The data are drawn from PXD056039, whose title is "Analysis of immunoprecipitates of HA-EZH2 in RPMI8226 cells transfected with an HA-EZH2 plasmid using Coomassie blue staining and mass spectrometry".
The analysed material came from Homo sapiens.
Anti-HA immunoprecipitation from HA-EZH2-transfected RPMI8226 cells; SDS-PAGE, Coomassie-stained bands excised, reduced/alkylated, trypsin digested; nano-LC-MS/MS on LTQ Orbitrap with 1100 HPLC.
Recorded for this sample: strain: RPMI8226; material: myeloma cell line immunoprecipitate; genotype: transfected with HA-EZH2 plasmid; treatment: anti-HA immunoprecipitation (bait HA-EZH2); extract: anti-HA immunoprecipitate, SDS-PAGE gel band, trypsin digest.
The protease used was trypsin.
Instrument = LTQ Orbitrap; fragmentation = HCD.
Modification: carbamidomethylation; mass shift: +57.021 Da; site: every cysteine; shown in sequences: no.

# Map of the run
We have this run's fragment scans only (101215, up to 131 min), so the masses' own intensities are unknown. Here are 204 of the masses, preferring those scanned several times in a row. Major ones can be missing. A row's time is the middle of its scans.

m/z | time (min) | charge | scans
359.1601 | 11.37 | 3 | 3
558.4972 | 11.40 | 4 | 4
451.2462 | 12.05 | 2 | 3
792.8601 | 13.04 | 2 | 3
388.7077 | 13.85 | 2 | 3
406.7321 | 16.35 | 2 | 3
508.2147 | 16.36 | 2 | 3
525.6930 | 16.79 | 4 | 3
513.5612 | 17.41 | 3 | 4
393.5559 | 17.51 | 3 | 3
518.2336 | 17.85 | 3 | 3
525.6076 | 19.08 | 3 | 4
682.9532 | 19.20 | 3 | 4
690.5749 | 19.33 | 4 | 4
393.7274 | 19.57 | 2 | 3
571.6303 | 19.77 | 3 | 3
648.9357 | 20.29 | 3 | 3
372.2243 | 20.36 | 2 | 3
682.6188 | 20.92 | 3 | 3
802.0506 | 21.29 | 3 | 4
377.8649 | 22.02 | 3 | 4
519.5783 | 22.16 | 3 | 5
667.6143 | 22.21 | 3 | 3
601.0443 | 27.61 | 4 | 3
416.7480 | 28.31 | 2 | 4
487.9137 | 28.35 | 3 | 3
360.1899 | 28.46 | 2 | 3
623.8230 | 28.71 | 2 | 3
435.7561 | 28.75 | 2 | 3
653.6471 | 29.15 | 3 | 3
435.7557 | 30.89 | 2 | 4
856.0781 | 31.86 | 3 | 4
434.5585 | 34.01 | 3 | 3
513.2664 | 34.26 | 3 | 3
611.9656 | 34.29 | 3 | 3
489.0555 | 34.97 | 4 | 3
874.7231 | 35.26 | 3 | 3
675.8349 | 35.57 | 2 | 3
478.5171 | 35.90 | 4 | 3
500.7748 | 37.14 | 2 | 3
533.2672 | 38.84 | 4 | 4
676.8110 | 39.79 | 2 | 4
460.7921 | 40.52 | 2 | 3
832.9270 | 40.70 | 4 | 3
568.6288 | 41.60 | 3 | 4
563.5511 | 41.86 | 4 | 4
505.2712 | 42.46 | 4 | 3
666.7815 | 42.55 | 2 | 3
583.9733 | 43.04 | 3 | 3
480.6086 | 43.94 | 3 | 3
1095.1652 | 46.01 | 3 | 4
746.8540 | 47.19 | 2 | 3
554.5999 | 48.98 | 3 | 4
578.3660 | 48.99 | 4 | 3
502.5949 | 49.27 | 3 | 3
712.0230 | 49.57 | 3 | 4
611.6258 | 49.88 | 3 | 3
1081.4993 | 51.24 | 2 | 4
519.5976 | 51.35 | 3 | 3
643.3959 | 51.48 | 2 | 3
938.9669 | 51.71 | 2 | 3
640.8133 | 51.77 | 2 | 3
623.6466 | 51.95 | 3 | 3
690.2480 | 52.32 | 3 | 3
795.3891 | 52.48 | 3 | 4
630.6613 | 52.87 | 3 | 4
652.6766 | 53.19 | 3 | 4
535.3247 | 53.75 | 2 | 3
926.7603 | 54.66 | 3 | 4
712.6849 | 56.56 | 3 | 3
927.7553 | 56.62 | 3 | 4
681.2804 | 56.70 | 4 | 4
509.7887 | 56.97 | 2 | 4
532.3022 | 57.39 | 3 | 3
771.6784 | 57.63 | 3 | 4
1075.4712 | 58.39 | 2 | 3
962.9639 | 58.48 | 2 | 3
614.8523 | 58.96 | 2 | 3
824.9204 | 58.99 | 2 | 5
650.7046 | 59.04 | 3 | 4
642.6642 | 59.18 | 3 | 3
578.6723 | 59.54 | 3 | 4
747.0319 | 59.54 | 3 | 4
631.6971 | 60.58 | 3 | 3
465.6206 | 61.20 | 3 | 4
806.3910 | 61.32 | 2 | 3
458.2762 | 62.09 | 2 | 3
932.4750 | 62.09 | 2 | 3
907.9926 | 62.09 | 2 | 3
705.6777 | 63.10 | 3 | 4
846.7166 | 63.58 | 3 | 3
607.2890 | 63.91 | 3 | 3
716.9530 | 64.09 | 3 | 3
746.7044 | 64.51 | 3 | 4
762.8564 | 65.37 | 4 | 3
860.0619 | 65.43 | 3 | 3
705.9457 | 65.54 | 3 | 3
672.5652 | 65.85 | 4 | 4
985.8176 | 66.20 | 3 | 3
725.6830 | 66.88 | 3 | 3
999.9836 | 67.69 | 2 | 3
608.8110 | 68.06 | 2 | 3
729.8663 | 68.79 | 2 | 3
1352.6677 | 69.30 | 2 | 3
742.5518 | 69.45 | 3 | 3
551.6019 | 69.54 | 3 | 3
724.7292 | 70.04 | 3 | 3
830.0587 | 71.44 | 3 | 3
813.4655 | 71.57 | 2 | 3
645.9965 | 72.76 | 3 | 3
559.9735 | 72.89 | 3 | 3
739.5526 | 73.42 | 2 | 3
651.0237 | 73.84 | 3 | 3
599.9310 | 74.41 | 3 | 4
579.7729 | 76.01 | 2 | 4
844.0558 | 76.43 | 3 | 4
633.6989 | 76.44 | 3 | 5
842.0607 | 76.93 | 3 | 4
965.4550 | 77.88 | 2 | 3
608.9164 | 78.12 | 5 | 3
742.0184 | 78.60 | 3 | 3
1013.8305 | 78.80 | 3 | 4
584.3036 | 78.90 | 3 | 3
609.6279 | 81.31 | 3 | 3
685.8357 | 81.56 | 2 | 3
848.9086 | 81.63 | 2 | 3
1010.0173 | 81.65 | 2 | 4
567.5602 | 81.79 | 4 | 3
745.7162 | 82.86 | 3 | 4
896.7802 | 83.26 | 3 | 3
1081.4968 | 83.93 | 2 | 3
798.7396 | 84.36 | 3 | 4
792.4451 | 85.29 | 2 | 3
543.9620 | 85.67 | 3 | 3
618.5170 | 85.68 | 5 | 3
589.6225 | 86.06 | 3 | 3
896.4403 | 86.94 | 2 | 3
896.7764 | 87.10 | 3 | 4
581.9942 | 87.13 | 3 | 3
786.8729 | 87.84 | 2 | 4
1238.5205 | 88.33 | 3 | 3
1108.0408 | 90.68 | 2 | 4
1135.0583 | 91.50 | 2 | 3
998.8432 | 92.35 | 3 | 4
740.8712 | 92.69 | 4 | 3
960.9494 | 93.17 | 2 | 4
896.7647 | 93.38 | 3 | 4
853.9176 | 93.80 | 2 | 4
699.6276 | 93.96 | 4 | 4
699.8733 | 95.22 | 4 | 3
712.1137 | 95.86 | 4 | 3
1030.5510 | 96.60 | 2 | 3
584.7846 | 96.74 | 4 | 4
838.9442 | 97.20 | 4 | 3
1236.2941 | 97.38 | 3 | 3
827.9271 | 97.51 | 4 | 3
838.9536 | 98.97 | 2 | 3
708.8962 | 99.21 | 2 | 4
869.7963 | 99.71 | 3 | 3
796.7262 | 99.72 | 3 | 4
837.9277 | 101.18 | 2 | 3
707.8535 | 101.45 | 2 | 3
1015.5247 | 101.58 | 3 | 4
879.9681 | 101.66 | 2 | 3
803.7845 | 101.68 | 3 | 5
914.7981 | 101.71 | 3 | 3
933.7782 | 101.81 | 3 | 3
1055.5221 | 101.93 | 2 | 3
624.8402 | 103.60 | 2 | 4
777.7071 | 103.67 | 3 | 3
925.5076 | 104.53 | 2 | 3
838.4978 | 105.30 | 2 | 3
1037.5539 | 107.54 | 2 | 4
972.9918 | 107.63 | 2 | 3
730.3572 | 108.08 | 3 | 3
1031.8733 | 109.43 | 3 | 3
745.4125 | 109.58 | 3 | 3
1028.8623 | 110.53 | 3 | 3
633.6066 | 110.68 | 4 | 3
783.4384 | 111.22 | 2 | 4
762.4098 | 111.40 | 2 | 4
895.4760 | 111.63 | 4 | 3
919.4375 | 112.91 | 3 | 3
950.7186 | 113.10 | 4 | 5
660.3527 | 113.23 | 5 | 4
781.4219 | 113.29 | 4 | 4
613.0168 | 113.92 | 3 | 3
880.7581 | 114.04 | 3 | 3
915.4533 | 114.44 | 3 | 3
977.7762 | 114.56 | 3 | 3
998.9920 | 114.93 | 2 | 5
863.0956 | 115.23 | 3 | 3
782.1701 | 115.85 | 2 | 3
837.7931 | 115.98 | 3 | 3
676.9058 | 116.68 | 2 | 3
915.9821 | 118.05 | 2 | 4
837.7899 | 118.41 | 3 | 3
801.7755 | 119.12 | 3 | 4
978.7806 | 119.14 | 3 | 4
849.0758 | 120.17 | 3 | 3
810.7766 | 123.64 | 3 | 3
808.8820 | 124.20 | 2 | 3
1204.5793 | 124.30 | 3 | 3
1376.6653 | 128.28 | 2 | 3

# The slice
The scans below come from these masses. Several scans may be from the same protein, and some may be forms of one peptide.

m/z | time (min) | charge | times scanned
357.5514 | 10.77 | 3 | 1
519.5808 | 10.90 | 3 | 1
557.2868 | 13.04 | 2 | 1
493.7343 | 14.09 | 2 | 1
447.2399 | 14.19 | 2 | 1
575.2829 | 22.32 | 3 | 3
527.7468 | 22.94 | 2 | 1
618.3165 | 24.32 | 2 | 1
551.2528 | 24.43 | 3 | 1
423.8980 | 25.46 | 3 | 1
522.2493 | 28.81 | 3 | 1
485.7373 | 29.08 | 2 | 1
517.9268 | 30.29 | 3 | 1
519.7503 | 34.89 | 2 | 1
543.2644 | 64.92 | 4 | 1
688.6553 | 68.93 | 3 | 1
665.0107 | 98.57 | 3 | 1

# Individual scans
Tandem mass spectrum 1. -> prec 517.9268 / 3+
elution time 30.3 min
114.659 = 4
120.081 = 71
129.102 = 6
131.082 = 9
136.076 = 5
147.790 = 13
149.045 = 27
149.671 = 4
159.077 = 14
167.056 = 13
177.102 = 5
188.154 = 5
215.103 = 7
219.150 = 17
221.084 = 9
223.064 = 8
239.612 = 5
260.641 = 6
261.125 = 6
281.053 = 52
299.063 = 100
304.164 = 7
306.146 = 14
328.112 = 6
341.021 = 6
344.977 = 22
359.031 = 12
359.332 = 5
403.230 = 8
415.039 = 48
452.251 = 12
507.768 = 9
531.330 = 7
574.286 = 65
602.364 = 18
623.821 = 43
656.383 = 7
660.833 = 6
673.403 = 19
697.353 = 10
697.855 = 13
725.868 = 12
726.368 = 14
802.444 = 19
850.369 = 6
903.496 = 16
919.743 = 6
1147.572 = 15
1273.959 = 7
Identified fragments:
mz,ion
304.164,y2 +ER
403.230,y3 +V
531.330,y4 +K
602.364,y5 +A
673.403,y6 +A
802.444,y7 +E
903.496,y8 +T
452.251,y8++
1147.572,y10 +DE
574.286,y10++
623.821,y11++ +V
697.353,y12++ +F
725.868,y13++ +G
159.077,b2 +TG
306.146,b3 +F
656.383,y6-NH3
507.768,y9-H2O++
131.082,a2
215.103,internal VD
120.081,immonium F
697.855,y12++ iso1
726.368,y13++ iso1
Peptide call: TGFVDETEAAKVER
Confidence: 0.99
Lower-ranked matches: none in contention

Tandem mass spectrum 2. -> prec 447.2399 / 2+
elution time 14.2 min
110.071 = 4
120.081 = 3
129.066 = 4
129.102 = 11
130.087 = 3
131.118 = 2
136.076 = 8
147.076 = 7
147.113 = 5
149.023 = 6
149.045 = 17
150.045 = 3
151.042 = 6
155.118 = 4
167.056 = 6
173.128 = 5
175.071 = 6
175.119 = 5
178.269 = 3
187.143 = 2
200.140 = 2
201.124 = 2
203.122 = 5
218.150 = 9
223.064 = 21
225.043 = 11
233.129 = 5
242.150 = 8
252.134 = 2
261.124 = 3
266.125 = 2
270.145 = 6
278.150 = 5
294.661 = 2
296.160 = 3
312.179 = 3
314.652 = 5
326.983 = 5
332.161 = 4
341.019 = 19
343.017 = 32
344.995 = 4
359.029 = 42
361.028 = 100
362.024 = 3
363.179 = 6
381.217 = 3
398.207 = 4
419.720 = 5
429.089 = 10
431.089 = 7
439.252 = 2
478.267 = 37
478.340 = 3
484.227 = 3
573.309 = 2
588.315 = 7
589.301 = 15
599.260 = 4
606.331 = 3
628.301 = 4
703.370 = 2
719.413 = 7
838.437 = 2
Identified fragments:
mz,ion
147.113,y1 +K
218.150,y2 +A
381.217,y3 +Y
478.267,y4 +P
606.331,y5 +Q
719.413,y6 +L
175.071,b2 +SS
129.102,y1-H2O
130.087,y1-NH3
200.140,y2-H2O
201.124,y2-NH3
589.301,y5-NH3
270.145,b3-H2O
398.207,b4-H2O
147.076,a2
332.161,internal PYA
136.076,immonium Y
Peptide call: SSLQPYAK
Confidence: 0.99
Lower-ranked matches: none in contention

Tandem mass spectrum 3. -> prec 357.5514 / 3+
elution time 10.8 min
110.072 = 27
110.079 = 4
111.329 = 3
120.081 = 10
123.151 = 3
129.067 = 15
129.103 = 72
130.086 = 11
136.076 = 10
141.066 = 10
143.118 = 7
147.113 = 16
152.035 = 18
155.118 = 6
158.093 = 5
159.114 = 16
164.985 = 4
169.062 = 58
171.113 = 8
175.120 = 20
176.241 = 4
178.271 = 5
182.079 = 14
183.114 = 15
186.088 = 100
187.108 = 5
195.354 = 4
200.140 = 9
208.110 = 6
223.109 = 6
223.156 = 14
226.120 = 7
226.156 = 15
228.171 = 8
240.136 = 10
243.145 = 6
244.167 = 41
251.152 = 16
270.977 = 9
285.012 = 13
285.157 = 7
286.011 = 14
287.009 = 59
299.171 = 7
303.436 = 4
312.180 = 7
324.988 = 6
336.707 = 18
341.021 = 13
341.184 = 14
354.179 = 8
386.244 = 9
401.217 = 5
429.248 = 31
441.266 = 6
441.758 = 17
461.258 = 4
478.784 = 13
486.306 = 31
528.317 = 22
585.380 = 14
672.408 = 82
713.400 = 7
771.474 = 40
Identified fragments:
mz,ion
147.113,y1 +K
244.167,y2 +P
486.306,y4 +KN
585.380,y5 +V
672.408,y6 +S
336.707,y6++
771.474,y7 +V
386.244,y7++
478.784,y9++ +GQ
171.113,b2 +LG
299.171,b3 +Q
129.103,y1-H2O
130.086,y1-NH3
226.156,y2-H2O
341.184,y3-NH3
441.266,y8-H2O++
441.758,y8-NH3++
143.118,a2
285.157,internal GQV
429.248,internal SVKN
Peptide call: LGQVSVKNPK as its M+1 isotope
Confidence: 0.99
Lower-ranked matches: none in contention

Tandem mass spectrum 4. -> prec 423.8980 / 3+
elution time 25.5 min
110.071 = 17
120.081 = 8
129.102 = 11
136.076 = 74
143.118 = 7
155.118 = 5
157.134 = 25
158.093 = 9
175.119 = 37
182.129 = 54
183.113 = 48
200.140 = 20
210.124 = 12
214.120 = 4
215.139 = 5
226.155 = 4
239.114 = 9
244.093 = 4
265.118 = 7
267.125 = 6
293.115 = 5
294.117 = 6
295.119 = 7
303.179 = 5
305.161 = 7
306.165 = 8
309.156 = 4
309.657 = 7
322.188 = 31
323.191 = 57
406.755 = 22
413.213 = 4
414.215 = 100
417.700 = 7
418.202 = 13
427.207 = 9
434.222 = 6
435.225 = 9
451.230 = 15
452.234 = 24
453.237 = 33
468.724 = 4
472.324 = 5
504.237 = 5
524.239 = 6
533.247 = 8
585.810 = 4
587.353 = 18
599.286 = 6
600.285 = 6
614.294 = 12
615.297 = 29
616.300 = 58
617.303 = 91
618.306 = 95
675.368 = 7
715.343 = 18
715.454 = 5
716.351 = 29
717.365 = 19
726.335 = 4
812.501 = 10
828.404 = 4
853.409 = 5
Identified fragments:
mz,ion
175.119,y1 +R
472.324,y4 +ALL
587.353,y5 +D
715.454,y6 +K
812.501,y7 +P
406.755,y7++
585.810,y10++ +NED
214.120,b2 +VN
158.093,y1-NH3
Peptide call: VNEDPKDALLR
Confidence: 0.90
Lower-ranked matches: none in contention

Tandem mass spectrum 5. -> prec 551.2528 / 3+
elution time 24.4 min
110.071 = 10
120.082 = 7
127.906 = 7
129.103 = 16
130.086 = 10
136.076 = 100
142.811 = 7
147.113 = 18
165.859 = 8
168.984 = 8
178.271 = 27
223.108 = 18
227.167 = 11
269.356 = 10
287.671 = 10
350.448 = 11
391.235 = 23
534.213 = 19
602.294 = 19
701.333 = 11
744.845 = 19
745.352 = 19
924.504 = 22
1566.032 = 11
Identified fragments:
mz,ion
147.113,y1 +K
391.235,y3 +PF
924.504,y8
701.333,y12++
744.845,y13++ +S
129.103,y1-H2O
130.086,y1-NH3
223.108,a2
110.071,immonium H
120.082,immonium F
136.076,immonium Y
745.352,y13++ iso1
Peptide call: YSM[+15.9949]DNTPHTPTPFK
Confidence: 0.90
Lower-ranked matches: none in contention

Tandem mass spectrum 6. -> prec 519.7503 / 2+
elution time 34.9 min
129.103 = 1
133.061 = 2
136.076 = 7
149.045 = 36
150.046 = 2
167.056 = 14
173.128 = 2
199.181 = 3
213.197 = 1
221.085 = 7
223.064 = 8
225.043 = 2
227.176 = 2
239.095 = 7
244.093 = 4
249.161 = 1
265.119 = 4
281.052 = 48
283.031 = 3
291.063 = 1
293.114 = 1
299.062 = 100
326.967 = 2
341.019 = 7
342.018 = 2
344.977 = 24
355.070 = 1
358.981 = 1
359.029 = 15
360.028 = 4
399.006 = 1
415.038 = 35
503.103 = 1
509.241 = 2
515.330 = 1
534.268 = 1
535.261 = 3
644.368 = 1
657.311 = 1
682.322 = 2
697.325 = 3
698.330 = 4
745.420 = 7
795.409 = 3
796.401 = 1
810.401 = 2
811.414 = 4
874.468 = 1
Identified fragments:
mz,ion
535.261,y4
682.322,y5 +F
795.409,y6 +L
244.093,b2 +DQ
129.103,y1-H2O
Peptide call: DQLFMQEK
Confidence: 0.90
Lower-ranked matches: none in contention

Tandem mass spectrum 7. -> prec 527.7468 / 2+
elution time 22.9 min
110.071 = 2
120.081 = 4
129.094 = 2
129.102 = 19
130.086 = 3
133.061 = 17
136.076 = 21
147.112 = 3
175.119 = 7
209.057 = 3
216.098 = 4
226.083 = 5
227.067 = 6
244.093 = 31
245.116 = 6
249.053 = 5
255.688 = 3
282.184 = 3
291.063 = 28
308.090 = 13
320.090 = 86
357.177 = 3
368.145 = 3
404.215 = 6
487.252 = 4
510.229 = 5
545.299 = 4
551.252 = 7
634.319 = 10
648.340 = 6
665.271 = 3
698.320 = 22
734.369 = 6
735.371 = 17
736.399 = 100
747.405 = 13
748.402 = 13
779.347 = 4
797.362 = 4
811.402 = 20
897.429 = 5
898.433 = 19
Against scan 6, the neutral mass is about 15.99 Da heavier. Shared peaks include scan 6's b2. Shifted by that mass: scan 6's y4 to 551.252, y5 to 698.320, y6 to 811.402.
Identified fragments:
mz,ion
147.112,y1 +K
404.215,y3 +QE
551.252,y4 +M[+15.9949]
698.320,y5 +F
811.402,y6 +L
244.093,b2 +DQ
357.177,b3 +L
779.347,b6 +FM[+15.9949]Q
129.102,y1-H2O
130.086,y1-NH3
487.252,y4-CH4SO
634.319,y5-CH4SO
747.405,y6-CH4SO
226.083,b2-H2O
227.067,b2-NH3
216.098,a2
120.081,immonium F
Peptide call: DQLFM[+15.9949]QEK
Confidence: 0.99
Lower-ranked matches: none in contention

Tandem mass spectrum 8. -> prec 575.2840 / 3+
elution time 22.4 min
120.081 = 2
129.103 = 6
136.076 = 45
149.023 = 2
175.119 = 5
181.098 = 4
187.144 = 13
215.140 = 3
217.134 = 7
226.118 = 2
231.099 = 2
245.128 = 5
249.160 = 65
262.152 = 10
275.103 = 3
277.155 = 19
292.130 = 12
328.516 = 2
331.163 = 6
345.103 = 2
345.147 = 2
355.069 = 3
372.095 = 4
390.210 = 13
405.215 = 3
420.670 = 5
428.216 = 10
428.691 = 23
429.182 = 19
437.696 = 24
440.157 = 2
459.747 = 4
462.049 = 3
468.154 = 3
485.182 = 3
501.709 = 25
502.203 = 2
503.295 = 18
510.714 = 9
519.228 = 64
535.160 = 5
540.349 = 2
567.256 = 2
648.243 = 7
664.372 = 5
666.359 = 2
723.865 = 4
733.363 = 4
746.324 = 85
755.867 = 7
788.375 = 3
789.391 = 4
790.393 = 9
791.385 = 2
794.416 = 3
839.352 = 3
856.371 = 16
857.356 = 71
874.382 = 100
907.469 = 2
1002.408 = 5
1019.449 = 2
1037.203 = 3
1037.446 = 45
Identified fragments: nothing assigned
Peptide call: unidentified

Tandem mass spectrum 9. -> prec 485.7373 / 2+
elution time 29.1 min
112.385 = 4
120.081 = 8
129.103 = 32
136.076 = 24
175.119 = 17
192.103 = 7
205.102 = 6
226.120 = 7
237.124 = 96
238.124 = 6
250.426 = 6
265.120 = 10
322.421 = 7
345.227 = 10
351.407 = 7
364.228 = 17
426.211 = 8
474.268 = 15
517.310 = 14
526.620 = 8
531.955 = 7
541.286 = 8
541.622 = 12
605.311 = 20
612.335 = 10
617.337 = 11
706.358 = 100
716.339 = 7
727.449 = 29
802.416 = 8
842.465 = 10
Identified fragments:
mz,ion
175.119,y1 +R
345.227,y3 +GI
474.268,y4 +E
605.311,y5 +M
706.358,y6 +T
265.120,b2 +TY
426.211,y7-H2O++
237.124,a2
136.076,immonium Y
Peptide call: TYTMEGIR
Confidence: 0.99
Lower-ranked matches: none in contention

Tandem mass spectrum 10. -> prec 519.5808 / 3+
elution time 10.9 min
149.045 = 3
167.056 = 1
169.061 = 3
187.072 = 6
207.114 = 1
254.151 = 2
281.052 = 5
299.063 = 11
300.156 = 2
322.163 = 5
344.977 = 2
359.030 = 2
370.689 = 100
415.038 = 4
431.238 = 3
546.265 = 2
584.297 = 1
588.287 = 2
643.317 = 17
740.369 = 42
Identified fragments:
mz,ion
588.287,y5
Peptide call: EIEHVM[+15.9949]NVGNQNR as its M+1 isotope
Confidence: 0.45
Lower-ranked matches: another sequence or form (prob. 0.55)

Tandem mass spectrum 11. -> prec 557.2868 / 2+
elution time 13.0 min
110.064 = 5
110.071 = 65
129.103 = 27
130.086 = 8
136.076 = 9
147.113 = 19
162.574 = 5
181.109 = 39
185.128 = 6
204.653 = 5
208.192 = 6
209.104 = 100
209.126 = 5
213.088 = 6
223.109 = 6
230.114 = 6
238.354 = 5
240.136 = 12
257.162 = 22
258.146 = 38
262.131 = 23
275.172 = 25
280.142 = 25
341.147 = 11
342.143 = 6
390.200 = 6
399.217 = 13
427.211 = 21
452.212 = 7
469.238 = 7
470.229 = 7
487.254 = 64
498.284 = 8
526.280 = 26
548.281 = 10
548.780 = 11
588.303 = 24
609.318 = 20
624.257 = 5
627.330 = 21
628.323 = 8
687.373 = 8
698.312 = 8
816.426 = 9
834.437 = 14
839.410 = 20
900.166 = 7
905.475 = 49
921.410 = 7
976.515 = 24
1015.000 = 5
Identified fragments:
mz,ion
147.113,y1 +K
275.172,y2 +Q
390.200,y3 +D
487.254,y4 +P
588.303,y5 +T
687.373,y6 +V
834.437,y7 +F
905.475,y8 +A
976.515,y9 +A
209.104,b2 +HA
280.142,b3 +A
427.211,b4 +F
526.280,b5 +V
627.330,b6 +T
839.410,b8 +PD
129.103,y1-H2O
130.086,y1-NH3
257.162,y2-H2O
258.146,y2-NH3
469.238,y4-H2O
470.229,y4-NH3
816.426,y7-H2O
262.131,b3-H2O
609.318,b6-H2O
181.109,a2
399.217,a4
498.284,a5
548.281,precursor-H2O++
548.780,precursor-NH3++
213.088,internal PD
341.147,internal PDQ
110.071,immonium H
Peptide call: HAAFVTPDQK
Confidence: 0.99
Lower-ranked matches: none in contention

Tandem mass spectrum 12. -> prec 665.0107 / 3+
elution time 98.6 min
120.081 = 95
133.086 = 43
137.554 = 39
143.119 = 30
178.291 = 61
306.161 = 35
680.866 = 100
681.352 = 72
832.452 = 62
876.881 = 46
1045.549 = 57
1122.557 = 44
Identified fragments:
mz,ion
832.452,y7
1045.549,y9 +NV
680.866,y12++ +PFA
143.119,a2
120.081,immonium F
Peptide call: GIFWEPFANVTVEEAKR
Confidence: 0.60
Lower-ranked matches: another sequence or form (prob. 0.40)

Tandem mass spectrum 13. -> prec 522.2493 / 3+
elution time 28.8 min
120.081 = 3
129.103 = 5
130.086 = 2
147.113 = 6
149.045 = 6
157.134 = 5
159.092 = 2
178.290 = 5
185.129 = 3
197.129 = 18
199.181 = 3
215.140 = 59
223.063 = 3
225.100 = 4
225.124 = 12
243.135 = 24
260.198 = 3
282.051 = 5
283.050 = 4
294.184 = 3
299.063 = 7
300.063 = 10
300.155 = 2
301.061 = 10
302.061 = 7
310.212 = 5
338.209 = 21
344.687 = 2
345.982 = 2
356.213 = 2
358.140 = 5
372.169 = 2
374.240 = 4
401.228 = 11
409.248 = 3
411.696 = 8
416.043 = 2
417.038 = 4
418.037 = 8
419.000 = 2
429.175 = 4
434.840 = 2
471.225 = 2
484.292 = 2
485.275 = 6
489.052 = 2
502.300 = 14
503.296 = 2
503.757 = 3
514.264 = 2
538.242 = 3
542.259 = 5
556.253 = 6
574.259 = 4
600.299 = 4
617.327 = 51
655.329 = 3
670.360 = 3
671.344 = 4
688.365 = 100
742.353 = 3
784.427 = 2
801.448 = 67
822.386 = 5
Identified fragments:
mz,ion
147.113,y1 +K
822.386,y7
411.696,y7++
225.100,b2 +SH
372.169,b3 +F
574.259,b5 +TT
742.353,b7 +PA
129.103,y1-H2O
130.086,y1-NH3
556.253,b5-H2O
120.081,immonium F
159.092,immonium W
Peptide call: SHFTTPAPM[+15.9949]SSAWK as its M+1 isotope
Confidence: 0.35
Lower-ranked matches: another sequence or form (prob. 0.65)

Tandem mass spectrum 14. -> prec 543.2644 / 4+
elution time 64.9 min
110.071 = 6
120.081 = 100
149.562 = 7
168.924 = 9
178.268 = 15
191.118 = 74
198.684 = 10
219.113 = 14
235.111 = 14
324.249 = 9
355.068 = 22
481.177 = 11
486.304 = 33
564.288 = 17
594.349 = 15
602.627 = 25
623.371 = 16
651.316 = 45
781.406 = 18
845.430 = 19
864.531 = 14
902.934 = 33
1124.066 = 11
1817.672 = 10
Identified fragments:
mz,ion
486.304,y4
623.371,y5 +H
864.531,y7 +KL
594.349,y9++ +HW
845.430,y13++
902.934,y14++ +D
651.316,y15+++ +F
219.113,b2 +AF
191.118,a2
110.071,immonium H
120.081,immonium F
Peptide call: AFFDEEEDHWKLHPITR
Confidence: 0.90
Lower-ranked matches: none in contention

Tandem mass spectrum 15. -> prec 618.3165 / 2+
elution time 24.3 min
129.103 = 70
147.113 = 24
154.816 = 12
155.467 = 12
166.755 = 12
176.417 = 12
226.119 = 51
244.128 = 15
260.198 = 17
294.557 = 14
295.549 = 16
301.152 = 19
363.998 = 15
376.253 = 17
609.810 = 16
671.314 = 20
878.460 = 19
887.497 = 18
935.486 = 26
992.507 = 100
Identified fragments:
mz,ion
147.113,y1 +K
260.198,y2 +L
878.460,y8
935.486,y9 +G
992.507,y10 +G
244.128,b2 +DK
301.152,b3 +G
129.103,y1-H2O
226.119,b2-H2O
609.810,precursor-NH3++
Peptide call: DKGGPEFSSALK
Confidence: 0.90
Lower-ranked matches: none in contention

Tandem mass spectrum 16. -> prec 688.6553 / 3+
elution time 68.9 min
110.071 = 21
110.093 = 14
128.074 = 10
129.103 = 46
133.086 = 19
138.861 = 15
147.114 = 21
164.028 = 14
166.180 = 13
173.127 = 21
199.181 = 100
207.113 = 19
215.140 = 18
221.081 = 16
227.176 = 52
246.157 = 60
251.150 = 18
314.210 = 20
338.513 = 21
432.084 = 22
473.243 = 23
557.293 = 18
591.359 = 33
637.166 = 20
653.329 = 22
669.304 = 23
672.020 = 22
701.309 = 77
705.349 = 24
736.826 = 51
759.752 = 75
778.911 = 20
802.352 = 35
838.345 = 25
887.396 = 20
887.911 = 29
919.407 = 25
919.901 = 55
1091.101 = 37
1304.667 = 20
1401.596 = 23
Identified fragments:
mz,ion
246.157,y2 +AR
838.345,y7
1401.596,y12
701.309,y12++
736.826,y13++ +A
802.352,y14++ +M
919.407,y16++ +SF
227.176,b2 +LL
314.210,b3 +S
887.396,y16-CH4SO++
199.181,a2
110.071,immonium H
919.901,y16++ iso1
Peptide call: LLSFMAPIDHTTM[+15.9949]NDDAR
Confidence: 0.90
Lower-ranked matches: none in contention

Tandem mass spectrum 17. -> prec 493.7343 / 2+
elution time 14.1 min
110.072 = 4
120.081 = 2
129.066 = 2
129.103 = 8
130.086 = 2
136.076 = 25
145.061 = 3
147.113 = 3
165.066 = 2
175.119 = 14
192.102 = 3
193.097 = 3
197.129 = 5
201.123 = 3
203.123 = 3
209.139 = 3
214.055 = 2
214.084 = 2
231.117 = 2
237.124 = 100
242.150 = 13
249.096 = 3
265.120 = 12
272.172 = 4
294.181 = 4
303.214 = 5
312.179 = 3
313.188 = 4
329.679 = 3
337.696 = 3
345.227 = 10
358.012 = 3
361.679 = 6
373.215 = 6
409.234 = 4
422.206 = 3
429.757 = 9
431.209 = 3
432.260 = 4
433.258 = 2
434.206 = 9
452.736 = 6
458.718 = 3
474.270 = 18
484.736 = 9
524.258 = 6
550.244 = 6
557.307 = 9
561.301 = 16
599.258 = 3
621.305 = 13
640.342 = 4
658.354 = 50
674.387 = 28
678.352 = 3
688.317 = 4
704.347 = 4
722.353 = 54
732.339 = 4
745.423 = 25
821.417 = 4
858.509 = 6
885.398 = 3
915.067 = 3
Compared with scan 9, the neutral mass is about 15.99 Da heavier. Shared peaks include that scan's b2, y1, y3 and y4. Moved by the same mass: scan 9's y5 to 621.305, y6 to 722.353.
Identified fragments:
mz,ion
175.119,y1 +R
345.227,y3 +GI
474.270,y4 +E
621.305,y5 +M[+15.9949]
722.353,y6 +T
361.679,y6++
265.120,b2 +TY
557.307,y5-CH4SO
658.354,y6-CH4SO
704.347,y6-H2O
329.679,y6-CH4SO++
821.417,y7-CH4SO
434.206,y7-H2O++
237.124,a2
484.736,precursor-H2O++
136.076,immonium Y
Peptide call: TYTM[+15.9949]EGIR
Confidence: 0.99
Lower-ranked matches: none in contention
Another precursor seems to contribute: GALALEEKR/2 at m/z 493.79, with b2 129.066, b3 242.150, y2 303.214, b4 313.188, y3 432.260, y4 561.301, y5 674.387, y6 745.423, y7 858.509

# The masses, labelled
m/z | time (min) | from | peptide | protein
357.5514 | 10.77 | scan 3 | LGQVSVKNPK as its M+1 isotope | KIF3B
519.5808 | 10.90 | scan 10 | EIEHVM[+15.9949]NVGNQNR as its M+1 isotope (only a guess) | KIF3B, if the peptide is right
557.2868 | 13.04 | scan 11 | HAAFVTPDQK | MYBL2
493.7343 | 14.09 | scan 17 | TYTM[+15.9949]EGIR | KIF3B
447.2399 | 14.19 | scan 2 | SSLQPYAK | FIRRM
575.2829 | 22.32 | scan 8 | unlabelled | -
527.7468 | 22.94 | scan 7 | DQLFM[+15.9949]QEK | MYBL2
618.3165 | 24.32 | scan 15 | DKGGPEFSSALK | AATF
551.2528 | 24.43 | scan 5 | YSM[+15.9949]DNTPHTPTPFK | MYBL2
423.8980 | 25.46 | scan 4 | VNEDPKDALLR | KIF3B
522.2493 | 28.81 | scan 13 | SHFTTPAPM[+15.9949]SSAWK as its M+1 isotope (only a guess) | MYBL2, if the peptide is right
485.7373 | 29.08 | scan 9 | TYTMEGIR | KIF3B
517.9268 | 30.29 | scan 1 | TGFVDETEAAKVER | FIRRM
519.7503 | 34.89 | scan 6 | DQLFMQEK | MYBL2
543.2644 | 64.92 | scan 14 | AFFDEEEDHWKLHPITR | KIF3B
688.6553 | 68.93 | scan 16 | LLSFMAPIDHTTM[+15.9949]NDDAR | AATF
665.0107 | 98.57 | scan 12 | GIFWEPFANVTVEEAKR (uncertain) | FIRRM, if the peptide is right

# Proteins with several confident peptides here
- Scans 1 and 2: 2 peptides of FIGNL1-interacting regulator of recombination and mitosis (FIRRM, Q9NSG2). These scans cover residues 749-762 and 785-792 of its 853 residues. Scan 12 may belong here too.
- Scans 3, 4, 9, 14 and 17: 4 peptides of Kinesin-like protein KIF3B (KIF3B, O15066). These scans cover residues 38-47, 103-110, 346-356 and 603-619 of its 747 residues. Scan 10 may belong here too.
- Scans 5, 6, 7 and 11: 3 peptides of Myb-related protein B (MYBL2, P10244). These scans cover residues 500-523 and 673-680 of its 700 residues. Scan 13 may belong here too.
- Scans 15 and 16: 2 peptides of Protein AATF (AATF, Q9NY61). These scans cover residues 265-276 and 523-540 of its 560 residues.